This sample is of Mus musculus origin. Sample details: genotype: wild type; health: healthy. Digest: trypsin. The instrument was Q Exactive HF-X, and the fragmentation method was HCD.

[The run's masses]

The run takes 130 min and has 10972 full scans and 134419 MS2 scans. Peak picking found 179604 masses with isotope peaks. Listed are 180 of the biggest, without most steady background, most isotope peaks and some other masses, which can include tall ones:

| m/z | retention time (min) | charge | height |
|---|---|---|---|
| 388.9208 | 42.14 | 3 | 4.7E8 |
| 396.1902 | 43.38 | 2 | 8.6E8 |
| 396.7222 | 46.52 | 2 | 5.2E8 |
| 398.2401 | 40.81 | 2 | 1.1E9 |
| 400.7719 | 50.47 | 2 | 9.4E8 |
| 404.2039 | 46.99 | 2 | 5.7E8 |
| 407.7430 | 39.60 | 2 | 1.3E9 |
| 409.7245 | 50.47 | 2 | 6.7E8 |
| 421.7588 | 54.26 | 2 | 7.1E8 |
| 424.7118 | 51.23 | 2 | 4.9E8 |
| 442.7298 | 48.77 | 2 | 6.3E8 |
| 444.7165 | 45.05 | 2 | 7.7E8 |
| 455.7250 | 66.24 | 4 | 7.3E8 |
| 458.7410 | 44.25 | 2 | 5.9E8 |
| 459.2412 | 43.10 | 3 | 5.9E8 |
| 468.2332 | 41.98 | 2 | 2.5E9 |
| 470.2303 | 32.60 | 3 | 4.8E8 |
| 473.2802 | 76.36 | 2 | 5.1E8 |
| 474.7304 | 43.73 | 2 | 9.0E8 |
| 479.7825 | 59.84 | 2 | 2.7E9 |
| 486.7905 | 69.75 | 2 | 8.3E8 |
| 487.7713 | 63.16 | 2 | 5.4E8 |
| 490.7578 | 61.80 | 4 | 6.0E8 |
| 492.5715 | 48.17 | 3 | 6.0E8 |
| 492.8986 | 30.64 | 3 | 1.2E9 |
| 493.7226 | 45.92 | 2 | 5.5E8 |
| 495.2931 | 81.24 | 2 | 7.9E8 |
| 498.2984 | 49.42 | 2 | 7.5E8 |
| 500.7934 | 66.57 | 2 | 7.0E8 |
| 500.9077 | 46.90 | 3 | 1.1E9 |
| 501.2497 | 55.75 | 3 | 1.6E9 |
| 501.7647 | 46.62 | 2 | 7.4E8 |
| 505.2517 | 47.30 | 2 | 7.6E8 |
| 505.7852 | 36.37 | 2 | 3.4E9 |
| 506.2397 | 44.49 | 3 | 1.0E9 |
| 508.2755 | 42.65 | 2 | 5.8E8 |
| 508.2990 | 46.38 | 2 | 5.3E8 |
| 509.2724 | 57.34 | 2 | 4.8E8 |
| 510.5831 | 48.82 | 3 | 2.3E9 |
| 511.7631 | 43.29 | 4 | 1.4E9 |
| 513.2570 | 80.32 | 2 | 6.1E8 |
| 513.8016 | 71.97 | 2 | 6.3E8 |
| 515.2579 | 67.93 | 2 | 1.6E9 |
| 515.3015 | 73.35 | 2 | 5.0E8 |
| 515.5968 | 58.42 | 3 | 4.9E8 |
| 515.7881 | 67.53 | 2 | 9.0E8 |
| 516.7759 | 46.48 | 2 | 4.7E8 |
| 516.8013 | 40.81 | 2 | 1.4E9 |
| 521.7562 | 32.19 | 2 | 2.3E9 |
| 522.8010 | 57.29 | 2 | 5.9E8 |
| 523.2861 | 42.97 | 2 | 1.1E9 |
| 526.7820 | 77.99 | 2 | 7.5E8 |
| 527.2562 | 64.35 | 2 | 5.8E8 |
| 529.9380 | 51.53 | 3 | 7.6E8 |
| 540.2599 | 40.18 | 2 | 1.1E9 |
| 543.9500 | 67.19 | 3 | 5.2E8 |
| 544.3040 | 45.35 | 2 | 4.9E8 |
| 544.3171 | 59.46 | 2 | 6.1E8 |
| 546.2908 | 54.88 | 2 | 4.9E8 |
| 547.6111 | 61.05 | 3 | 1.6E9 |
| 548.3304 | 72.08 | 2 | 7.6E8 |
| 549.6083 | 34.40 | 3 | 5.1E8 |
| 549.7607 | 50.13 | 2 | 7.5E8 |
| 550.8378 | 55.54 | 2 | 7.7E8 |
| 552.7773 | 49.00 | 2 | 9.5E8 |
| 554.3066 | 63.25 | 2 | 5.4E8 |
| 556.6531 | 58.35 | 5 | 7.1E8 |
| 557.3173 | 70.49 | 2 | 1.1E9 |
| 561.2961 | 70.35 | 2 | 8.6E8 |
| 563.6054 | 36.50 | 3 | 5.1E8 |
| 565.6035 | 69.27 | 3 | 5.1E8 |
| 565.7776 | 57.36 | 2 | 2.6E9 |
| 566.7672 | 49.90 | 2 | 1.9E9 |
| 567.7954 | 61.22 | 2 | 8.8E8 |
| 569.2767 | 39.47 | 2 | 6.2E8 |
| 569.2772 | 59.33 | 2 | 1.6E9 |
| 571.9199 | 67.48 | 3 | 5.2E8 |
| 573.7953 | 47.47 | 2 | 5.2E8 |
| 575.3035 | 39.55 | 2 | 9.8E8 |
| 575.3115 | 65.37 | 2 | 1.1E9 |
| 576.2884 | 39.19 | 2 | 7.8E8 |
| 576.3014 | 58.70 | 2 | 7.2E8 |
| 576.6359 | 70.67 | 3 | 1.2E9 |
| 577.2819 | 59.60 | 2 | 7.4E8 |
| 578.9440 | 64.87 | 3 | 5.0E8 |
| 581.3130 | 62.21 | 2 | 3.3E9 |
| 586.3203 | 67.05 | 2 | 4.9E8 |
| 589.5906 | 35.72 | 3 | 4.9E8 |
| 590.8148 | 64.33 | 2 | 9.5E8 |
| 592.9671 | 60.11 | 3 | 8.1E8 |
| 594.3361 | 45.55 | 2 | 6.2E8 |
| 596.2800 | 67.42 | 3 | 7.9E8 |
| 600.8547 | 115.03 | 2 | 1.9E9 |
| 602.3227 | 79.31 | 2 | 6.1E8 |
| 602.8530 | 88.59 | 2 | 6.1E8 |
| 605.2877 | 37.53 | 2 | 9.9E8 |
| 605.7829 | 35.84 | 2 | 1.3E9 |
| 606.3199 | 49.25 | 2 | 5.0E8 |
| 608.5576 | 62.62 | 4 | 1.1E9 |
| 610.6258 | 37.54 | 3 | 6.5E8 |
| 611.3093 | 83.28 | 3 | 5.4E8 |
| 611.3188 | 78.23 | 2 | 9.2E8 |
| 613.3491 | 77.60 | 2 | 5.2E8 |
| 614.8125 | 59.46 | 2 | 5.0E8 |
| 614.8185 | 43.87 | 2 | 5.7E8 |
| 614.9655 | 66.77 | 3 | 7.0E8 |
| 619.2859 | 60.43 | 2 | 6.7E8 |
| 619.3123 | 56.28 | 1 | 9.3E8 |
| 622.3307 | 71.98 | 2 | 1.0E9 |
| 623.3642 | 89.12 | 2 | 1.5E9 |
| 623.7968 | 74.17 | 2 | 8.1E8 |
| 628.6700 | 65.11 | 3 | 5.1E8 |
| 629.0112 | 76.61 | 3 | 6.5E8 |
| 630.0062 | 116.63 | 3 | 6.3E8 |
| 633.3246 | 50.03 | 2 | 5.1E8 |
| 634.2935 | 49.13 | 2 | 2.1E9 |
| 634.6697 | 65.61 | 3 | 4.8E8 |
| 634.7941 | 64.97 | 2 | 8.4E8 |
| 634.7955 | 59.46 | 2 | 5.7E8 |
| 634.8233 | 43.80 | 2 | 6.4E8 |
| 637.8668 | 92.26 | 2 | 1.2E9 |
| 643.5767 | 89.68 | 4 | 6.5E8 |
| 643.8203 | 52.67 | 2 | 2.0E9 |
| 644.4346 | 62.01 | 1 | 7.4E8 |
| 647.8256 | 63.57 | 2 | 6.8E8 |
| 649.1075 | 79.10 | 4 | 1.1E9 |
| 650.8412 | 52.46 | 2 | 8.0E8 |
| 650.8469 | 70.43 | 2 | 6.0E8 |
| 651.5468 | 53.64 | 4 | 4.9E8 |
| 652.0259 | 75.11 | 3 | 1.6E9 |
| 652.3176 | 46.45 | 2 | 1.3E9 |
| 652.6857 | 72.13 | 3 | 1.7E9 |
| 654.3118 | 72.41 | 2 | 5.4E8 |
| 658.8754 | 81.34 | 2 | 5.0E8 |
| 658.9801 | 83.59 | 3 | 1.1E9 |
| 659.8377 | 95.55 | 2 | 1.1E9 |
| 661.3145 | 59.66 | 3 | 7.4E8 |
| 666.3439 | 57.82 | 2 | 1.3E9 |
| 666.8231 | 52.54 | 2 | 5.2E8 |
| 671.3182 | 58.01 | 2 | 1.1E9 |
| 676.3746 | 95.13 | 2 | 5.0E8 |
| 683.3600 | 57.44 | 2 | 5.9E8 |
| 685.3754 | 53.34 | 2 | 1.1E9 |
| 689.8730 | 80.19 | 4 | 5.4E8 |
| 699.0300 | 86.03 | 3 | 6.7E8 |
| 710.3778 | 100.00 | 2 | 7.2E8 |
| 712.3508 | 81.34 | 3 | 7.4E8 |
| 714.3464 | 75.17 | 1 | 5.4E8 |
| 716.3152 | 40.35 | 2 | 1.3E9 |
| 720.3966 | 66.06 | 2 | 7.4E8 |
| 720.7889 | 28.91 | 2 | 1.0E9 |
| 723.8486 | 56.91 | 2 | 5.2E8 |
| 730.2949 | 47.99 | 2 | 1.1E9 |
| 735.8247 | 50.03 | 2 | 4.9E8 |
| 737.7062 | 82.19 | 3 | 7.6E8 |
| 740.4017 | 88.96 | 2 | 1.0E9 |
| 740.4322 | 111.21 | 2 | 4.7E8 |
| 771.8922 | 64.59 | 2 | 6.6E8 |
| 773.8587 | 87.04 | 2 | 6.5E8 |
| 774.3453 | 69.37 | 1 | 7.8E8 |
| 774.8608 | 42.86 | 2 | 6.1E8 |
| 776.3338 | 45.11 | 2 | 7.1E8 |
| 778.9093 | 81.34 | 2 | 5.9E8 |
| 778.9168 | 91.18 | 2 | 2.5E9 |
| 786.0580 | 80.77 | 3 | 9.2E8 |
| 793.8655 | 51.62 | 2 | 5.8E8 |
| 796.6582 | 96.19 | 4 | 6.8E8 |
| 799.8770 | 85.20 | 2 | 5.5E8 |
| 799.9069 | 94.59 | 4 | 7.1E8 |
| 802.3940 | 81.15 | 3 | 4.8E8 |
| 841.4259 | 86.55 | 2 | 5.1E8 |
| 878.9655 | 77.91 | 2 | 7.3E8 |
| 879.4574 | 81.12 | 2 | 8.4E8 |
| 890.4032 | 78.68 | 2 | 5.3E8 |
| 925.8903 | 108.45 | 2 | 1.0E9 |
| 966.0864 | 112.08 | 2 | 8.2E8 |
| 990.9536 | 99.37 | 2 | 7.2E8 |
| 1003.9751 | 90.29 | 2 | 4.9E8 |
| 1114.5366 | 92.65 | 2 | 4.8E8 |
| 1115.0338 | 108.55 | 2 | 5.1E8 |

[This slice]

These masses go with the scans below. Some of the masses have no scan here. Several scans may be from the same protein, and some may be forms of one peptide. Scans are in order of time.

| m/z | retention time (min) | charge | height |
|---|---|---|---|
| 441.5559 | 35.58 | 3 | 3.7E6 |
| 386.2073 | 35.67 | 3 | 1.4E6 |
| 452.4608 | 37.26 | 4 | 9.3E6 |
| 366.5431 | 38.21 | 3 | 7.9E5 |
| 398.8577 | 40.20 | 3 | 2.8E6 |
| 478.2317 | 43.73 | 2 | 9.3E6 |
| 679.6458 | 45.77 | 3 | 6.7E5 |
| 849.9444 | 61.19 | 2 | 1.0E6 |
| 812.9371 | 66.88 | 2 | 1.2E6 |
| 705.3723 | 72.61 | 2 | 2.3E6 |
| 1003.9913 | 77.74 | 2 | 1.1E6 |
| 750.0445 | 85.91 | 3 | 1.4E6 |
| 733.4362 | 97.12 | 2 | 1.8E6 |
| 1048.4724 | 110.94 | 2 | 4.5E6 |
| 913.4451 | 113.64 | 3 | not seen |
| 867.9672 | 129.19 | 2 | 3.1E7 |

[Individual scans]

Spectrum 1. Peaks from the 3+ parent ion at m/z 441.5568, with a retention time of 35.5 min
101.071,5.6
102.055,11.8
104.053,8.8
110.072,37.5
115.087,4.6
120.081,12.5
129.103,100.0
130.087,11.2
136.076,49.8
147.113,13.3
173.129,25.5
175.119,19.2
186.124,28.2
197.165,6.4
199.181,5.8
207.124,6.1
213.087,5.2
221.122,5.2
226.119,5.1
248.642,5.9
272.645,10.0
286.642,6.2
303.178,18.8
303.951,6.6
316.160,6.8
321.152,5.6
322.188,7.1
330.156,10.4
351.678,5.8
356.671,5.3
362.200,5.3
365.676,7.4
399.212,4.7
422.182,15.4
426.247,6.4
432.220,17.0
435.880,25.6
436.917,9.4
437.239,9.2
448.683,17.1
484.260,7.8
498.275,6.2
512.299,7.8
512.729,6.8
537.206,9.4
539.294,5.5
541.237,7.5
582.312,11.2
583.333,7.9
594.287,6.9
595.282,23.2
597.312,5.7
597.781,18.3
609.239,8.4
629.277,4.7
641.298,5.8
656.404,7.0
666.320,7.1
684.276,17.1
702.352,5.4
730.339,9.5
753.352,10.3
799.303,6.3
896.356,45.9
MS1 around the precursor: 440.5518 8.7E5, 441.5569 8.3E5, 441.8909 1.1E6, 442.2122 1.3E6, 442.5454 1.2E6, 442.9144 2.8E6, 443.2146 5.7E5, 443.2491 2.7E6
Ions assigned: y1 (175.119) | y3 (422.182) | y4 (537.206) | y5 (684.276) | y6 (799.303) | y7 (896.356) | y7(2+) (448.683) | y8(2+) (512.729) | y9(2+) (541.237) | y10(2+) (597.781) | parent-17(3+) (435.880) | immonium F (120.081)
Leading candidate: KLGKPDFDC[Carbamidomethyl]SR, 0.99
Protein: FAD-linked sulfhydryl oxidase ALR (Gfer, P56213)

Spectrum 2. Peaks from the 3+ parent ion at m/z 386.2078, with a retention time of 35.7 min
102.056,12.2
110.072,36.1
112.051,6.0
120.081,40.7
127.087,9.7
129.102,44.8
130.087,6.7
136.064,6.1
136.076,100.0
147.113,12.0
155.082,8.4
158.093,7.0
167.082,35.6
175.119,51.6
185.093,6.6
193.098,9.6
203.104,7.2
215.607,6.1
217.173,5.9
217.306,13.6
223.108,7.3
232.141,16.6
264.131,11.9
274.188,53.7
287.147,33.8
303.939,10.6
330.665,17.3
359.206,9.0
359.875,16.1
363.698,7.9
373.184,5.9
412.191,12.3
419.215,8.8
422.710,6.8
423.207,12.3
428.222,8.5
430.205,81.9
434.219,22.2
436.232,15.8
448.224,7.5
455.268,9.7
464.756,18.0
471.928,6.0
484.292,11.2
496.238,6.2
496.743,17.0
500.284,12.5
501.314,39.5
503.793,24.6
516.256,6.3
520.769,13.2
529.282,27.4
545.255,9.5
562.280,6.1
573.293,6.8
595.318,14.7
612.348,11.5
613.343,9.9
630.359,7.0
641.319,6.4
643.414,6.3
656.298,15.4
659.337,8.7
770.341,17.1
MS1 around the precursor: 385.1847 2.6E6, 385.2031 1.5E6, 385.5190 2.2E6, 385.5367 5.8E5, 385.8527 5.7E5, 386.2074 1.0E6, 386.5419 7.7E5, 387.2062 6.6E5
Ions assigned: y1 (175.119) | y2 (274.188) | y4 (501.314) | y5 (630.359) | b3 (373.184) | b4 (430.205) | b4(2+) (215.607) | b5(2+) (264.131) | b6 (656.298) | b7 (770.341) | y1-17 (158.093) | y4-17 (484.292) | y5-18 (612.348) | b4-18 (412.191) | immonium E (102.056)
Leading candidate: SREGPENIVR, 0.99
Protein: Tether containing UBX domain for GLUT4 (Aspscr1, Q8VBT9)

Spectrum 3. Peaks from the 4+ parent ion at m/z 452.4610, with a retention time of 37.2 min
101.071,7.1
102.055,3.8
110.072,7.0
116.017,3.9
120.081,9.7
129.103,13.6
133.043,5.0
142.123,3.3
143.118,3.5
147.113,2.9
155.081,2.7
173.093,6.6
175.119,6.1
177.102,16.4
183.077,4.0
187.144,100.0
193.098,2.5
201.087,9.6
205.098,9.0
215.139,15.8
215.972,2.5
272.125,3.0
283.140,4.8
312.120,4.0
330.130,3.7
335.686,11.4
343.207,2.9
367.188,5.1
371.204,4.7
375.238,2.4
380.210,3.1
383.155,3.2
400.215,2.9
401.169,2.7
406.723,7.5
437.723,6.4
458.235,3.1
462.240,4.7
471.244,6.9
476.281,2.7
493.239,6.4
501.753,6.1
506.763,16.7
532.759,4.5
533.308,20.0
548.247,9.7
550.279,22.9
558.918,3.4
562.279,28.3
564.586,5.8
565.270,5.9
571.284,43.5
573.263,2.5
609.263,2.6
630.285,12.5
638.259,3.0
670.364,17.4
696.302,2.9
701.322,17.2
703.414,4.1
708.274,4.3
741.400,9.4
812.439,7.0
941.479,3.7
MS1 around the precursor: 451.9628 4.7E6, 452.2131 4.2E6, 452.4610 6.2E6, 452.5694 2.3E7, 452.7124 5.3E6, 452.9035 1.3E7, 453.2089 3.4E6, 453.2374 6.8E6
Ions assigned: y1 (175.119) | y6(2+) (380.210) | y7(2+) (437.723) | y8(2+) (501.753) | y9(2+) (550.279) | y9(3+) (367.188) | b4 (548.247) | b5 (708.274) | y6-18 (741.400) | y6-18(2+) (371.204) | y8-17(2+) (493.239) | immonium Q (101.071) | immonium E (102.055) | immonium F (120.081) | immonium C(cam) (133.043)
Leading candidate: FREDC[Carbamidomethyl]PQDREELGR, 0.90
Protein: FAD-linked sulfhydryl oxidase ALR (Gfer, P56213)
Apparently also in the isolation window: TIEAEAAHGTVTR (3+), giving b2 (215.139) | y3 (375.238) | y4 (476.281) | y5 (533.308) | y6 (670.364) | y8 (812.439) | y9 (941.479)

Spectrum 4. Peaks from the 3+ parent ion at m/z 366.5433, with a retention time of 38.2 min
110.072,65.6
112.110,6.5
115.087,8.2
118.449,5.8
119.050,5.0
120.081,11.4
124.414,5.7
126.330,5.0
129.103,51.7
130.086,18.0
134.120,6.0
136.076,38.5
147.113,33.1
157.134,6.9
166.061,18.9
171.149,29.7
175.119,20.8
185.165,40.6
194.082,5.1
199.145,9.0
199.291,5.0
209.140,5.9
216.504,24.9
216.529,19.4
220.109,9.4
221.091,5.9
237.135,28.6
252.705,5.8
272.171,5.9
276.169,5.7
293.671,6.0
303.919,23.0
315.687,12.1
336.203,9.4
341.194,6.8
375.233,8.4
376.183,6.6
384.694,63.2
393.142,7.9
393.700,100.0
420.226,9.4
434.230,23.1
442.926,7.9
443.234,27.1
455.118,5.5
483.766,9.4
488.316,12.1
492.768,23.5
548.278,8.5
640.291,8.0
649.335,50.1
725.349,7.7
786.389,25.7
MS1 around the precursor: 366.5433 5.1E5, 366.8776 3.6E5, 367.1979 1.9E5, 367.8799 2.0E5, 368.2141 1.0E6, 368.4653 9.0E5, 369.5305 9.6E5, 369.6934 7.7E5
Ions assigned: y1 (147.113) | y3 (420.226) | y4 (548.278) | y5 (649.335) | y6 (786.389) | y6(2+) (393.700) | y7(2+) (443.234) | y8(2+) (492.768) | y1-18 (129.103) | y1-17 (130.086) | y6-18(2+) (384.694) | y7-18(2+) (434.230) | y8-18(2+) (483.766) | a2 (185.165) | internal VV-28 (171.149) | internal VV (199.145) | internal VH-28 (209.140) | internal VH (237.135) | internal VVH (336.203) | immonium H (110.072)
Leading candidate: IVVHTQC[Carbamidomethyl]IK, 0.99
Protein: Diacylglycerol kinase zeta (Dgkz, Q80UP3)

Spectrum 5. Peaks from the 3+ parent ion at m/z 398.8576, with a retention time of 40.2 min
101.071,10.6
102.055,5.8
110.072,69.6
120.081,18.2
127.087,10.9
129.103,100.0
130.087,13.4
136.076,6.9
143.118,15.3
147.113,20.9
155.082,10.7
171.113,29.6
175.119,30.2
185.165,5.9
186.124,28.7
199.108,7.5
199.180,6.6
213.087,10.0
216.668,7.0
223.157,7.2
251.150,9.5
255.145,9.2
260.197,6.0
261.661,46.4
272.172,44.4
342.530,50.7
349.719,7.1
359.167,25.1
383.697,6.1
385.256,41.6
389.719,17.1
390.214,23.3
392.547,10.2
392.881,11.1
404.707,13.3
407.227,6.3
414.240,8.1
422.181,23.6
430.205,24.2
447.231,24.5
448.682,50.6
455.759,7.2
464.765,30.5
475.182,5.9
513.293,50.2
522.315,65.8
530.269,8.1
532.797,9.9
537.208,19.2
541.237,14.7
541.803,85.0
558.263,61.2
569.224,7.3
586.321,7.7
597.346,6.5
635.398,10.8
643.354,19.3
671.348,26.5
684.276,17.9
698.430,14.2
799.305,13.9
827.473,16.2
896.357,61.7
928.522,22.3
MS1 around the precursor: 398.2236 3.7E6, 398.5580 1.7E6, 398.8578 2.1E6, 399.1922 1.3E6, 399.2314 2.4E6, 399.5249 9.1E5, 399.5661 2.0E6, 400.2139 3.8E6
Against scan 1, this peptide measures about 128.10 Da lighter. The peaks in common include that scan's y1, y3, y4, y5, y6, y7, y7(2+) and y9(2+).
Ions assigned: y1 (175.119) | y3 (422.181) | y4 (537.208) | y5 (684.276) | y6 (799.305) | y7 (896.357) | y7(2+) (448.682) | y9(2+) (541.237) | b2 (171.113) | a2 (143.118) | internal PDFD (475.182) | immonium F (120.081)
Leading candidate: LGKPDFDC[Carbamidomethyl]SR, 0.99
Protein: FAD-linked sulfhydryl oxidase ALR (Gfer, P56213)
Apparently also in the isolation window: RSDAQIHIPR (3+), giving y2 (272.172) | b3 (359.167) | y3 (385.256) | b4 (430.205) | y4 (522.315) | b5 (558.263) | y5 (635.398) | b6 (671.348)

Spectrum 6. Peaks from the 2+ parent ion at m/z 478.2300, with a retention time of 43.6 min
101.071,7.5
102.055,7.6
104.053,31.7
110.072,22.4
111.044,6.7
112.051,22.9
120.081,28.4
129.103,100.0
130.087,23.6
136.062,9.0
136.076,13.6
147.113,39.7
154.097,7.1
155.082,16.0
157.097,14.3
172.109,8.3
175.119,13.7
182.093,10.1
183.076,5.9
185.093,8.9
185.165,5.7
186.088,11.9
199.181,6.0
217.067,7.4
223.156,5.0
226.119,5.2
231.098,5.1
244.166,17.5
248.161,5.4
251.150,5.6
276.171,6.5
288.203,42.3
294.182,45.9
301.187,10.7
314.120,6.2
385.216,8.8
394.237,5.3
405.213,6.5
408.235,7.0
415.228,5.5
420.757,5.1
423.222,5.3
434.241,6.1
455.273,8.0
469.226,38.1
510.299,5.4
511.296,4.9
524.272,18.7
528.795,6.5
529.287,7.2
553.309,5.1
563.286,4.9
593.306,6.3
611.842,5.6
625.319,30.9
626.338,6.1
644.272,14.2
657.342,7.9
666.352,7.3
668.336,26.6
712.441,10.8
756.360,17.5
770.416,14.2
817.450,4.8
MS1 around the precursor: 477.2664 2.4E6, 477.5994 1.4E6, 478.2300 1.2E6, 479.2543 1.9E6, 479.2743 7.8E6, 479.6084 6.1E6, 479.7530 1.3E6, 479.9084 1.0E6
Ions assigned: y1 (147.113) | y2 (294.182) | y3 (423.222) | y4 (524.272) | y5 (625.319) | y6 (756.360) | y1-18 (129.103) | y1-17 (130.087) | y2-18 (276.171) | y3-18 (405.213) | b2-18 (182.093) | b2-17 (183.076) | b3-17 (314.120) | b6-18 (644.272) | a1 (101.071) | a2 (172.109) | parent-18(2+) (469.226) | immonium E (102.055) | immonium M (104.053) | immonium F (120.081)
Leading candidate: QAMTTEFK, 0.99
Protein: Serine hydroxymethyltransferase, cytosolic (Shmt1, P50431)

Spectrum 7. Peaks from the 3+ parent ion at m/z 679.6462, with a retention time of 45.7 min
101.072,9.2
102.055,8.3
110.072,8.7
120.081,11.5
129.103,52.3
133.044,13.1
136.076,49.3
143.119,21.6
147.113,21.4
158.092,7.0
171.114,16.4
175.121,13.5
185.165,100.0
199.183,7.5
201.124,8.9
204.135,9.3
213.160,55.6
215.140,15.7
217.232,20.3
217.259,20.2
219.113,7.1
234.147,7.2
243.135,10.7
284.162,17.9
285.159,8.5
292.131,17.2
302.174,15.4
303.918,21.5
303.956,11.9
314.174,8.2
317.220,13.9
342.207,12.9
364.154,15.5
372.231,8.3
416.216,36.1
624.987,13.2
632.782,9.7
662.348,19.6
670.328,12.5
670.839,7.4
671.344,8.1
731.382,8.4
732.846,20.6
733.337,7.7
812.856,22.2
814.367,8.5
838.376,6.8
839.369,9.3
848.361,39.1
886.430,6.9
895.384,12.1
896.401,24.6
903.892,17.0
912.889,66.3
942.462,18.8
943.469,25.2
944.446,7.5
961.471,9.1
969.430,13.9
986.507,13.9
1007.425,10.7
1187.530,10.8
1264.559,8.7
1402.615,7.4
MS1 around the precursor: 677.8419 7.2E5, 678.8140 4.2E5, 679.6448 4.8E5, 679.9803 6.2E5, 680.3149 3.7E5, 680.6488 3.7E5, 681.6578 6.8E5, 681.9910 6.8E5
Ions assigned: y1 (147.113) | y4 (416.216) | y11 (1264.559) | y11(2+) (632.782) | y13(2+) (732.846) | y14(2+) (812.856) | y15(2+) (848.361) | y16(2+) (912.889) | y17(2+) (969.430) | b2 (213.160) | b3 (342.207) | y1-18 (129.103) | y15-18(2+) (839.369) | y16-18(2+) (903.892) | a2 (185.165) | internal LEA (314.174) | immonium E (102.055) | immonium C(cam) (133.044)
Leading candidate: VLEAC[Carbamidomethyl]SIAC[Carbamidomethyl]NKNTC[Carbamidomethyl]PGDK, 0.90
Protein: Serine hydroxymethyltransferase, cytosolic (Shmt1, P50431)

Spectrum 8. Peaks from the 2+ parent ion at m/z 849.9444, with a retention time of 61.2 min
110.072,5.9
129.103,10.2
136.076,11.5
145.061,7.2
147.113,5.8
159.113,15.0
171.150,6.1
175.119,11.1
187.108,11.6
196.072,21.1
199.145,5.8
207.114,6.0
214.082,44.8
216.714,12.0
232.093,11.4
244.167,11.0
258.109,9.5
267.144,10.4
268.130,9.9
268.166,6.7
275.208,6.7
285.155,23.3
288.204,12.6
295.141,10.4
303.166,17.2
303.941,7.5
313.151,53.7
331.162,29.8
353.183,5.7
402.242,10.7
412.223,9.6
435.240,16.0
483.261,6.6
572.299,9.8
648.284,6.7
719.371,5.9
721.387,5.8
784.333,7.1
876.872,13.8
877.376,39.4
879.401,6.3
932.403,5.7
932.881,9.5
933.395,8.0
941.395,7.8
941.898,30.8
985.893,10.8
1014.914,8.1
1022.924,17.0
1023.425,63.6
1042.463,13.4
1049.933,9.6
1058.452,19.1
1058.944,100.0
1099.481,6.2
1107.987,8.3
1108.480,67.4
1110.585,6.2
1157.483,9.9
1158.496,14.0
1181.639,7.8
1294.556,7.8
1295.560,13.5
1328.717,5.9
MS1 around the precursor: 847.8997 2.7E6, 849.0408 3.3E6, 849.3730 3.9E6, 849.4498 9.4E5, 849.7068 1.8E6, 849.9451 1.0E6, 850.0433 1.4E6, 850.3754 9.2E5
Ions assigned: y1 (147.113) | y2 (244.167) | y11 (1110.585) | y12 (1181.639) | y13 (1328.717) | y14(2+) (721.387) | b2 (258.109) | y1-18 (129.103) | b3-18 (353.183) | b14-18(2+) (719.371)
Leading candidate: EQLFAEEAGARPGVPK, 0.90
Protein: von Willebrand factor A domain-containing protein 1 (Vwa1, Q8R2Z5)
Apparently also in the isolation window: GSSVVAYEGQSWHDYC[Carbamidomethyl]FHC[Carbamidomethyl]KK (3+), giving b2 (145.061) | b3 (232.093) | y2 (275.208) | b4 (331.162) | y3 (435.240) | y4 (572.299) | y6 (879.401) | y7 (1042.463) | y8 (1157.483) | y9 (1294.556)

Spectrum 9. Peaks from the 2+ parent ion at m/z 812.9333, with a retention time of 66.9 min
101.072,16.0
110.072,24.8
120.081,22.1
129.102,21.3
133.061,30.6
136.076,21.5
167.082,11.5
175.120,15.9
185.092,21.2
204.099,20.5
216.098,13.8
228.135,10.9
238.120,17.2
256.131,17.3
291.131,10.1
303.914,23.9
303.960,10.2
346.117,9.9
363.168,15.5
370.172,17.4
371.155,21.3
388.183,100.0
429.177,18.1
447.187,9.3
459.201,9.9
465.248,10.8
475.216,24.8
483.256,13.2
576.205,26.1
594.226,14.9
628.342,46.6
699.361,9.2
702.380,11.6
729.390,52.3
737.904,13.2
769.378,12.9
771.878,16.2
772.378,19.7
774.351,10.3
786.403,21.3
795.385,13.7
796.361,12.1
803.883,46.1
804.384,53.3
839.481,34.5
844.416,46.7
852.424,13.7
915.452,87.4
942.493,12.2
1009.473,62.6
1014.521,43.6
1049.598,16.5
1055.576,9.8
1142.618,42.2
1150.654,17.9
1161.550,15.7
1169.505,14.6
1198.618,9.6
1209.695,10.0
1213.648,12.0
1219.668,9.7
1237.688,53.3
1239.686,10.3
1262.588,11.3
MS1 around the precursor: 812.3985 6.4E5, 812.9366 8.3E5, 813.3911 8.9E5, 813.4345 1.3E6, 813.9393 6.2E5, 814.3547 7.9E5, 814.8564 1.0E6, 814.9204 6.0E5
Ions assigned: y1 (133.061) | y2 (204.099) | y3 (291.131) | y4 (388.183) | y5 (475.216) | y8 (786.403) | y9 (942.493) | y10 (1055.576) | y11 (1142.618) | y12 (1213.648) | y14(2+) (699.361) | b3 (228.135) | b6 (483.256) | b9 (839.481) | b11 (1049.598) | b12 (1150.654) | b13 (1237.688) | y4-18 (370.172) | y4-17 (371.155) | y8-17 (769.378) | b6-18 (465.248) | b13-18 (1219.668) | b15-18(2+) (702.380) | b16-18(2+) (737.904) | a13 (1209.695) | internal PSA-18 (238.120) | internal PSA (256.131)
Leading candidate: LGGPSASLRPLTSPSAN, 0.99
Protein: Tether containing UBX domain for GLUT4 (Aspscr1, Q8VBT9)

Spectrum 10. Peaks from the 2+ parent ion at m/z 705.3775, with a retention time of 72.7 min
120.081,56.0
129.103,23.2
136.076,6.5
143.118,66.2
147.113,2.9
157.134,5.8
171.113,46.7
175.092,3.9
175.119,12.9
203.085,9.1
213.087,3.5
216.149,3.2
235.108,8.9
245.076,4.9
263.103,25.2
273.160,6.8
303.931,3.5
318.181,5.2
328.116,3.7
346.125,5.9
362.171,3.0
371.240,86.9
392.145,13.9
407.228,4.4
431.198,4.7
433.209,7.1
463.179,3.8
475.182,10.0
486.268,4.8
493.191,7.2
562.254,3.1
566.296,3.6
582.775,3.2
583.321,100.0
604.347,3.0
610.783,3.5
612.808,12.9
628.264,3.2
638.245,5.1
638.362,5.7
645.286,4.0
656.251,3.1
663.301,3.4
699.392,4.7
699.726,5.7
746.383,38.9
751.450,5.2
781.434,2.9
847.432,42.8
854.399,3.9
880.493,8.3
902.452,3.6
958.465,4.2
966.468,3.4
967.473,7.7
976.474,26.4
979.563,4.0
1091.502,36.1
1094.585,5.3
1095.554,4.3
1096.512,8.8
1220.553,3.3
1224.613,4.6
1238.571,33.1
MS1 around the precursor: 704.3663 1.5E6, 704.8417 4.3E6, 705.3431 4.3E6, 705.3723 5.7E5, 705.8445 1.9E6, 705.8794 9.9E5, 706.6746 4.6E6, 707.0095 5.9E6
Ions assigned: y1 (147.113) | y5 (638.362) | y6 (751.450) | y7 (880.493) | y8 (979.563) | y9 (1094.585) | y10(2+) (604.347) | b2 (203.085) | b4 (431.198) | y1-18 (129.103) | a2 (175.092) | immonium Y (136.076)
Leading candidate: MALDVEIATYRK, 0.90
Protein: Desmin (Des, P31001)
Apparently also in the isolation window: AVFDETYPDPVR (2+), giving b2 (171.113) | y1 (175.119) | b3 (318.181) | y3 (371.240) | b4 (433.209) | y4 (486.268) | b5 (562.254) | y5 (583.321) | b6 (663.301) | y6 (746.383) | y7 (847.432) | y8 (976.474) | y9 (1091.502) | y10 (1238.571)

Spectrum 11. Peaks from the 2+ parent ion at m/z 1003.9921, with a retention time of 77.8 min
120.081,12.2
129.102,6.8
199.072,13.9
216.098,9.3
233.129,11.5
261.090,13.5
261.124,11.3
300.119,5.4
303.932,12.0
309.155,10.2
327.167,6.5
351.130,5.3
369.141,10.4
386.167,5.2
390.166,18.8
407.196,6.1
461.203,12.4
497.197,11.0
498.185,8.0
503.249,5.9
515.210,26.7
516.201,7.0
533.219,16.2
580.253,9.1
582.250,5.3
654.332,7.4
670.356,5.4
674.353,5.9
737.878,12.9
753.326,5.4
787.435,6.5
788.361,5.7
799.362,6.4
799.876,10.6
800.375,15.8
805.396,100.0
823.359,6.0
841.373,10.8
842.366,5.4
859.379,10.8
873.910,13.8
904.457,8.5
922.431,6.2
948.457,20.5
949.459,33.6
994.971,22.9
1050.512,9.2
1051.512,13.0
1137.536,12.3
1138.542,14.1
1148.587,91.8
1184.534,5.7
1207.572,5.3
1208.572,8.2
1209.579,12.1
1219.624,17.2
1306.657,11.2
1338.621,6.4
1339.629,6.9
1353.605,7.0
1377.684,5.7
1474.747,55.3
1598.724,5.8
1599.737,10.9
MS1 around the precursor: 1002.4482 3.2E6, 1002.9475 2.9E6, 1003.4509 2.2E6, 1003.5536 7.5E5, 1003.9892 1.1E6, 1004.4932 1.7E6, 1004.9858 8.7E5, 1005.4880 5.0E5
Ions assigned: y8 (805.396) | y9 (904.457) | y11 (1148.587) | y12 (1219.624) | y13 (1306.657) | y14 (1377.684) | y15 (1474.747) | y15(2+) (737.878) | b2 (216.098) | b5 (533.219) | b9 (859.379) | y8-17 (788.361) | b2-17 (199.072) | b3-17 (300.119) | b4-18 (386.167) | b5-18 (515.210) | b9-18 (841.373) | parent-18(2+) (994.971) | internal PASA (327.167) | immonium F (120.081)
Leading candidate: QSTSEPASAPFVPFSGGGQR, 0.90
Protein: Tether containing UBX domain for GLUT4 (Aspscr1, Q8VBT9)

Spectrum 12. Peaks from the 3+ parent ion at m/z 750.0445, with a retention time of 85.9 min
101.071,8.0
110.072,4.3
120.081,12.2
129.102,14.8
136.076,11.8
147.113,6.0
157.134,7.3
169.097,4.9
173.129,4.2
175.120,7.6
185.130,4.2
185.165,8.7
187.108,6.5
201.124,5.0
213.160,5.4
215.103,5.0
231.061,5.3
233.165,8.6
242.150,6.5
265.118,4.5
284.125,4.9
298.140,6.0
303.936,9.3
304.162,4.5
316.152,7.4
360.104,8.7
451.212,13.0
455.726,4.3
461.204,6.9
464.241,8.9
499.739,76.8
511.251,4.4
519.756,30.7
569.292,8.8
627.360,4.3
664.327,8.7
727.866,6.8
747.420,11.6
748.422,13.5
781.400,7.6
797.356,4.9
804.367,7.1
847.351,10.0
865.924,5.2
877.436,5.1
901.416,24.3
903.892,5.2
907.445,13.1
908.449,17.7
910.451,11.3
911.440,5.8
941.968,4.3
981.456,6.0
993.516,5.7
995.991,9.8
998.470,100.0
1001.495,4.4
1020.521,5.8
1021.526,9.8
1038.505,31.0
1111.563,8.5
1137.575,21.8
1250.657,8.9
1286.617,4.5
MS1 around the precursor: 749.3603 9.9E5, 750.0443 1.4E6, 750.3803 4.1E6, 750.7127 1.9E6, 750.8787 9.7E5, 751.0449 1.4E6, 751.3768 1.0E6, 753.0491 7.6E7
Ions assigned: y1 (175.120) | y2 (304.162) | y6 (804.367) | y7 (901.416) | y7(2+) (451.212) | y8 (998.470) | y8(2+) (499.739) | y9 (1111.563) | b2 (242.150) | b7 (781.400) | b8 (910.451) | b8(2+) (455.726) | b9 (1038.505) | b9(2+) (519.756) | b10 (1137.575) | b10(2+) (569.292) | b11 (1250.657) | internal VL-28 (185.165) | internal VL (213.160) | immonium Q (101.071) | immonium H (110.072)
Leading candidate: LQIHSMAEQVLPPGWQEER, 0.99
Protein: Diamine oxidase [copper-containing] (Aoc1, Q8JZQ5)

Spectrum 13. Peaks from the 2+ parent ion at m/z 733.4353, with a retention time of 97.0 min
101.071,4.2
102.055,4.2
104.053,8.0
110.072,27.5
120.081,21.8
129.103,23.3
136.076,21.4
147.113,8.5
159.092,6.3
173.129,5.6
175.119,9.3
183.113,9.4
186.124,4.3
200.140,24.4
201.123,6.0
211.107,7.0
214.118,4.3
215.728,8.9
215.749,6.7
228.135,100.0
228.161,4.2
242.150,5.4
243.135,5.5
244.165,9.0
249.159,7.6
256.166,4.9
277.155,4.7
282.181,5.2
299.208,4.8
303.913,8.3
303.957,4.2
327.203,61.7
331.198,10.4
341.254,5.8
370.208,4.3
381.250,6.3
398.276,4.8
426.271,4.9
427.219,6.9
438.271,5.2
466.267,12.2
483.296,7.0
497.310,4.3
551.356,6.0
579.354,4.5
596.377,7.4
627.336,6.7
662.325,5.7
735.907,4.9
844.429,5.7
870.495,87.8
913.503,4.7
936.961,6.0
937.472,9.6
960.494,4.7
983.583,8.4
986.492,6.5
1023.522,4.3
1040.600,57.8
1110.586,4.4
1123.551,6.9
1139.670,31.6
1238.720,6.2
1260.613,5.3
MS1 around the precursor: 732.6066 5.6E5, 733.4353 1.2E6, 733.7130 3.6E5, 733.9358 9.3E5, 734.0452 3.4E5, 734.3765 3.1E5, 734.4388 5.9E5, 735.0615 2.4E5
Ions assigned: y1 (147.113) | y2 (244.165) | y3 (331.198) | y8 (870.495) | y9 (983.583) | y10 (1040.600) | y11 (1139.670) | b2 (228.135) | b3 (327.203) | b4 (426.271) | b5 (483.296) | b6 (596.377) | y1-18 (129.103) | b2-17 (211.107) | b5-17 (466.267) | b6-17 (579.354) | a2 (200.140) | a3 (299.208) | a4 (398.276) | internal IS-28 (173.129) | internal IS-18 (183.113) | internal NV-28 (186.124) | internal IS (201.123) | internal NV (214.118) | internal EI (243.135) | internal VVG (256.166) | internal NVVG (370.208) | internal IPSE (427.219) | internal PSEIIS (627.336) | immonium E (102.055)
Leading candidate: LNVVGIPSEIISPK, 0.99
Protein: Pyruvate dehydrogenase phosphatase regulatory subunit, mitochondrial (Pdpr, Q7TSQ8)

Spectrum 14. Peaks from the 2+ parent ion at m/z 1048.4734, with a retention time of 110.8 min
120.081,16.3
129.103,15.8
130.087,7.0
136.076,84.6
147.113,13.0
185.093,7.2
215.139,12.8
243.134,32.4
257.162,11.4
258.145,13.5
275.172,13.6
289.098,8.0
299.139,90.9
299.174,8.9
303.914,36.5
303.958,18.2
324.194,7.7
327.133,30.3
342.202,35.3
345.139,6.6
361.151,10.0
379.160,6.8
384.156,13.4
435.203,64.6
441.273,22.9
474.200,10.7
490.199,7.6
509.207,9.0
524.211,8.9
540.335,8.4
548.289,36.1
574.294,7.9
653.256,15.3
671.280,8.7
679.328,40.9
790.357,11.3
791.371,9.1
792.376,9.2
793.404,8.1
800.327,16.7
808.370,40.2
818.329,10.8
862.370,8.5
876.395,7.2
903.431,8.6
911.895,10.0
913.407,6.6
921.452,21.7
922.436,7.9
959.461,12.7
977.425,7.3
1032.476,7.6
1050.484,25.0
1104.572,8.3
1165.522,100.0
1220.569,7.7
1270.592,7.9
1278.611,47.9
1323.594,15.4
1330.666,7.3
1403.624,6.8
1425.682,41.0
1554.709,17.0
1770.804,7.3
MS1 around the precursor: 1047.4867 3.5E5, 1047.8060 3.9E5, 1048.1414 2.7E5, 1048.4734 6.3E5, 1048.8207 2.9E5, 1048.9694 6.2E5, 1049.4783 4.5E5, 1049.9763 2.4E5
Ions assigned: y1 (147.113) | y2 (275.172) | y3 (435.203) | y4 (548.289) | y5 (679.328) | y6 (808.370) | y7 (921.452) | y8 (1050.484) | y9 (1165.522) | y10 (1278.611) | y11 (1425.682) | y12 (1554.709) | b2 (327.133) | b3 (384.156) | b7 (818.329) | y1-18 (129.103) | y1-17 (130.087) | y2-18 (257.162) | y2-17 (258.145) | y6-18 (790.357) | y7-18 (903.431) | y8-18 (1032.476) | y15-18(2+) (876.395) | b5-18 (524.211) | b6-18 (653.256) | b7-18 (800.327) | b8-18 (913.407) | a2 (299.139) | internal EL-28 (215.139) | internal EL (243.134) | internal C[Carbamidomethyl]Q (289.098) | internal GGTE (345.139) | internal YGGT (379.160) | immonium F (120.081) | immonium Y (136.076)
Leading candidate: YYGGTEFIDELEMLC[Carbamidomethyl]QK, 0.99
Protein: Serine hydroxymethyltransferase, cytosolic (Shmt1, P50431)

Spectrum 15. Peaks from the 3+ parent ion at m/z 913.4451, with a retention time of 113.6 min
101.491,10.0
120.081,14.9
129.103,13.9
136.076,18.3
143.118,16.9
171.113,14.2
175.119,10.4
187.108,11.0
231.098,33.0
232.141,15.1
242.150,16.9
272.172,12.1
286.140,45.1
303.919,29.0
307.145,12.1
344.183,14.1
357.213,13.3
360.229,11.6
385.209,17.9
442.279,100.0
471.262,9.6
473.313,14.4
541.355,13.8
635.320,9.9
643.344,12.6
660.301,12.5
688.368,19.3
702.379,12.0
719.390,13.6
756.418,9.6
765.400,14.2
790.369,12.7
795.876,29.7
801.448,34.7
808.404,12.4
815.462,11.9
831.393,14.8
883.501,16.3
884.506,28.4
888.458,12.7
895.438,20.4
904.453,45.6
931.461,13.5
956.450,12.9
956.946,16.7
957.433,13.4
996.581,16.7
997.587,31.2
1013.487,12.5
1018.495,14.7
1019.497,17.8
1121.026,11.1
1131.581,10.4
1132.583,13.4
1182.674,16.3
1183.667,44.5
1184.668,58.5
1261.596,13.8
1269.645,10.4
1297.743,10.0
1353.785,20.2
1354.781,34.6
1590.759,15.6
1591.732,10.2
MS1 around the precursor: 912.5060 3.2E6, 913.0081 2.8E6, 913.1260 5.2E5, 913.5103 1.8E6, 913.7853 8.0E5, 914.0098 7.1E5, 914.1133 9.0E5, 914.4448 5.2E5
Ions assigned: y2 (307.145) | y6 (765.400) | y10 (1261.596) | y13 (1590.759) | y13(2+) (795.876) | y14(2+) (831.393) | y16(2+) (956.450) | y19(2+) (1121.026) | b2 (171.113) | b3 (286.140) | b4 (385.209) | y1-18 (129.103) | y7-17 (895.438) | a2 (143.118) | a4 (357.213) | immonium F (120.081) | immonium Y (136.076) | y16(2+) iso1 (956.946)
Leading candidate: AVDVLSELSYAPMTPDHFPTLFC[Carbamidomethyl]K, 0.90
Protein: Pyruvate dehydrogenase phosphatase regulatory subunit, mitochondrial (Pdpr, Q7TSQ8)
Apparently also in the isolation window: TELQGLWINDIVPIGR (2+), giving y1 (175.119) | b2 (231.098) | y2 (232.141) | b3 (344.183) | y4 (442.279) | y8 (883.501) | y9 (996.581) | y10 (1182.674)

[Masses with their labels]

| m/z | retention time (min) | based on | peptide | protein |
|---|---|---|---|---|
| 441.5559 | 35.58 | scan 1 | KLGKPDFDC[Carbamidomethyl]SR | Gfer |
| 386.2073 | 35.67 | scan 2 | SREGPENIVR | Aspscr1 |
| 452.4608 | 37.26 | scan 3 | FREDC[Carbamidomethyl]PQDREELGR | Gfer |
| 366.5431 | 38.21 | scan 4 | IVVHTQC[Carbamidomethyl]IK | Dgkz |
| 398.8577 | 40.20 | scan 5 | LGKPDFDC[Carbamidomethyl]SR | Gfer |
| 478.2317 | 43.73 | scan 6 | QAMTTEFK | Shmt1 |
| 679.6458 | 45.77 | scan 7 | VLEAC[Carbamidomethyl]SIAC[Carbamidomethyl]NKNTC[Carbamidomethyl]PGDK | Shmt1 |
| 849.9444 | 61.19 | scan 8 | EQLFAEEAGARPGVPK | Vwa1 |
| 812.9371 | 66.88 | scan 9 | LGGPSASLRPLTSPSAN | Aspscr1 |
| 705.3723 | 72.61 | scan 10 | MALDVEIATYRK | Des |
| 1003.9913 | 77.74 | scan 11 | QSTSEPASAPFVPFSGGGQR | Aspscr1 |
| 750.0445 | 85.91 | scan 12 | LQIHSMAEQVLPPGWQEER | Aoc1 |
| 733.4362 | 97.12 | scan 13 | LNVVGIPSEIISPK | Pdpr |
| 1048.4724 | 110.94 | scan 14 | YYGGTEFIDELEMLC[Carbamidomethyl]QK | Shmt1 |
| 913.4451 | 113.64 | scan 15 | AVDVLSELSYAPMTPDHFPTLFC[Carbamidomethyl]K | Pdpr |
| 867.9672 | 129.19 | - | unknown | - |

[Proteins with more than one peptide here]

- Scans 1, 3 and 5: 3 peptides of FAD-linked sulfhydryl oxidase ALR (Gfer, P56213). These scans cover residues 84-97 and 173-183 of its 198 residues.
- Scans 2, 9 and 11: 3 peptides of Tether containing UBX domain for GLUT4 (Aspscr1, Q8VBT9). These scans cover residues 84-93 and 247-283 of its 550 residues.
- Scans 6, 7 and 14: 3 peptides of Serine hydroxymethyltransferase, cytosolic (Shmt1, P50431). These scans cover residues 76-92, 312-319 and 370-387 of its 478 residues.
- Scans 13 and 15: 2 peptides of Pyruvate dehydrogenase phosphatase regulatory subunit, mitochondrial (Pdpr, Q7TSQ8). These scans cover residues 146-159 and 630-653 of its 878 residues.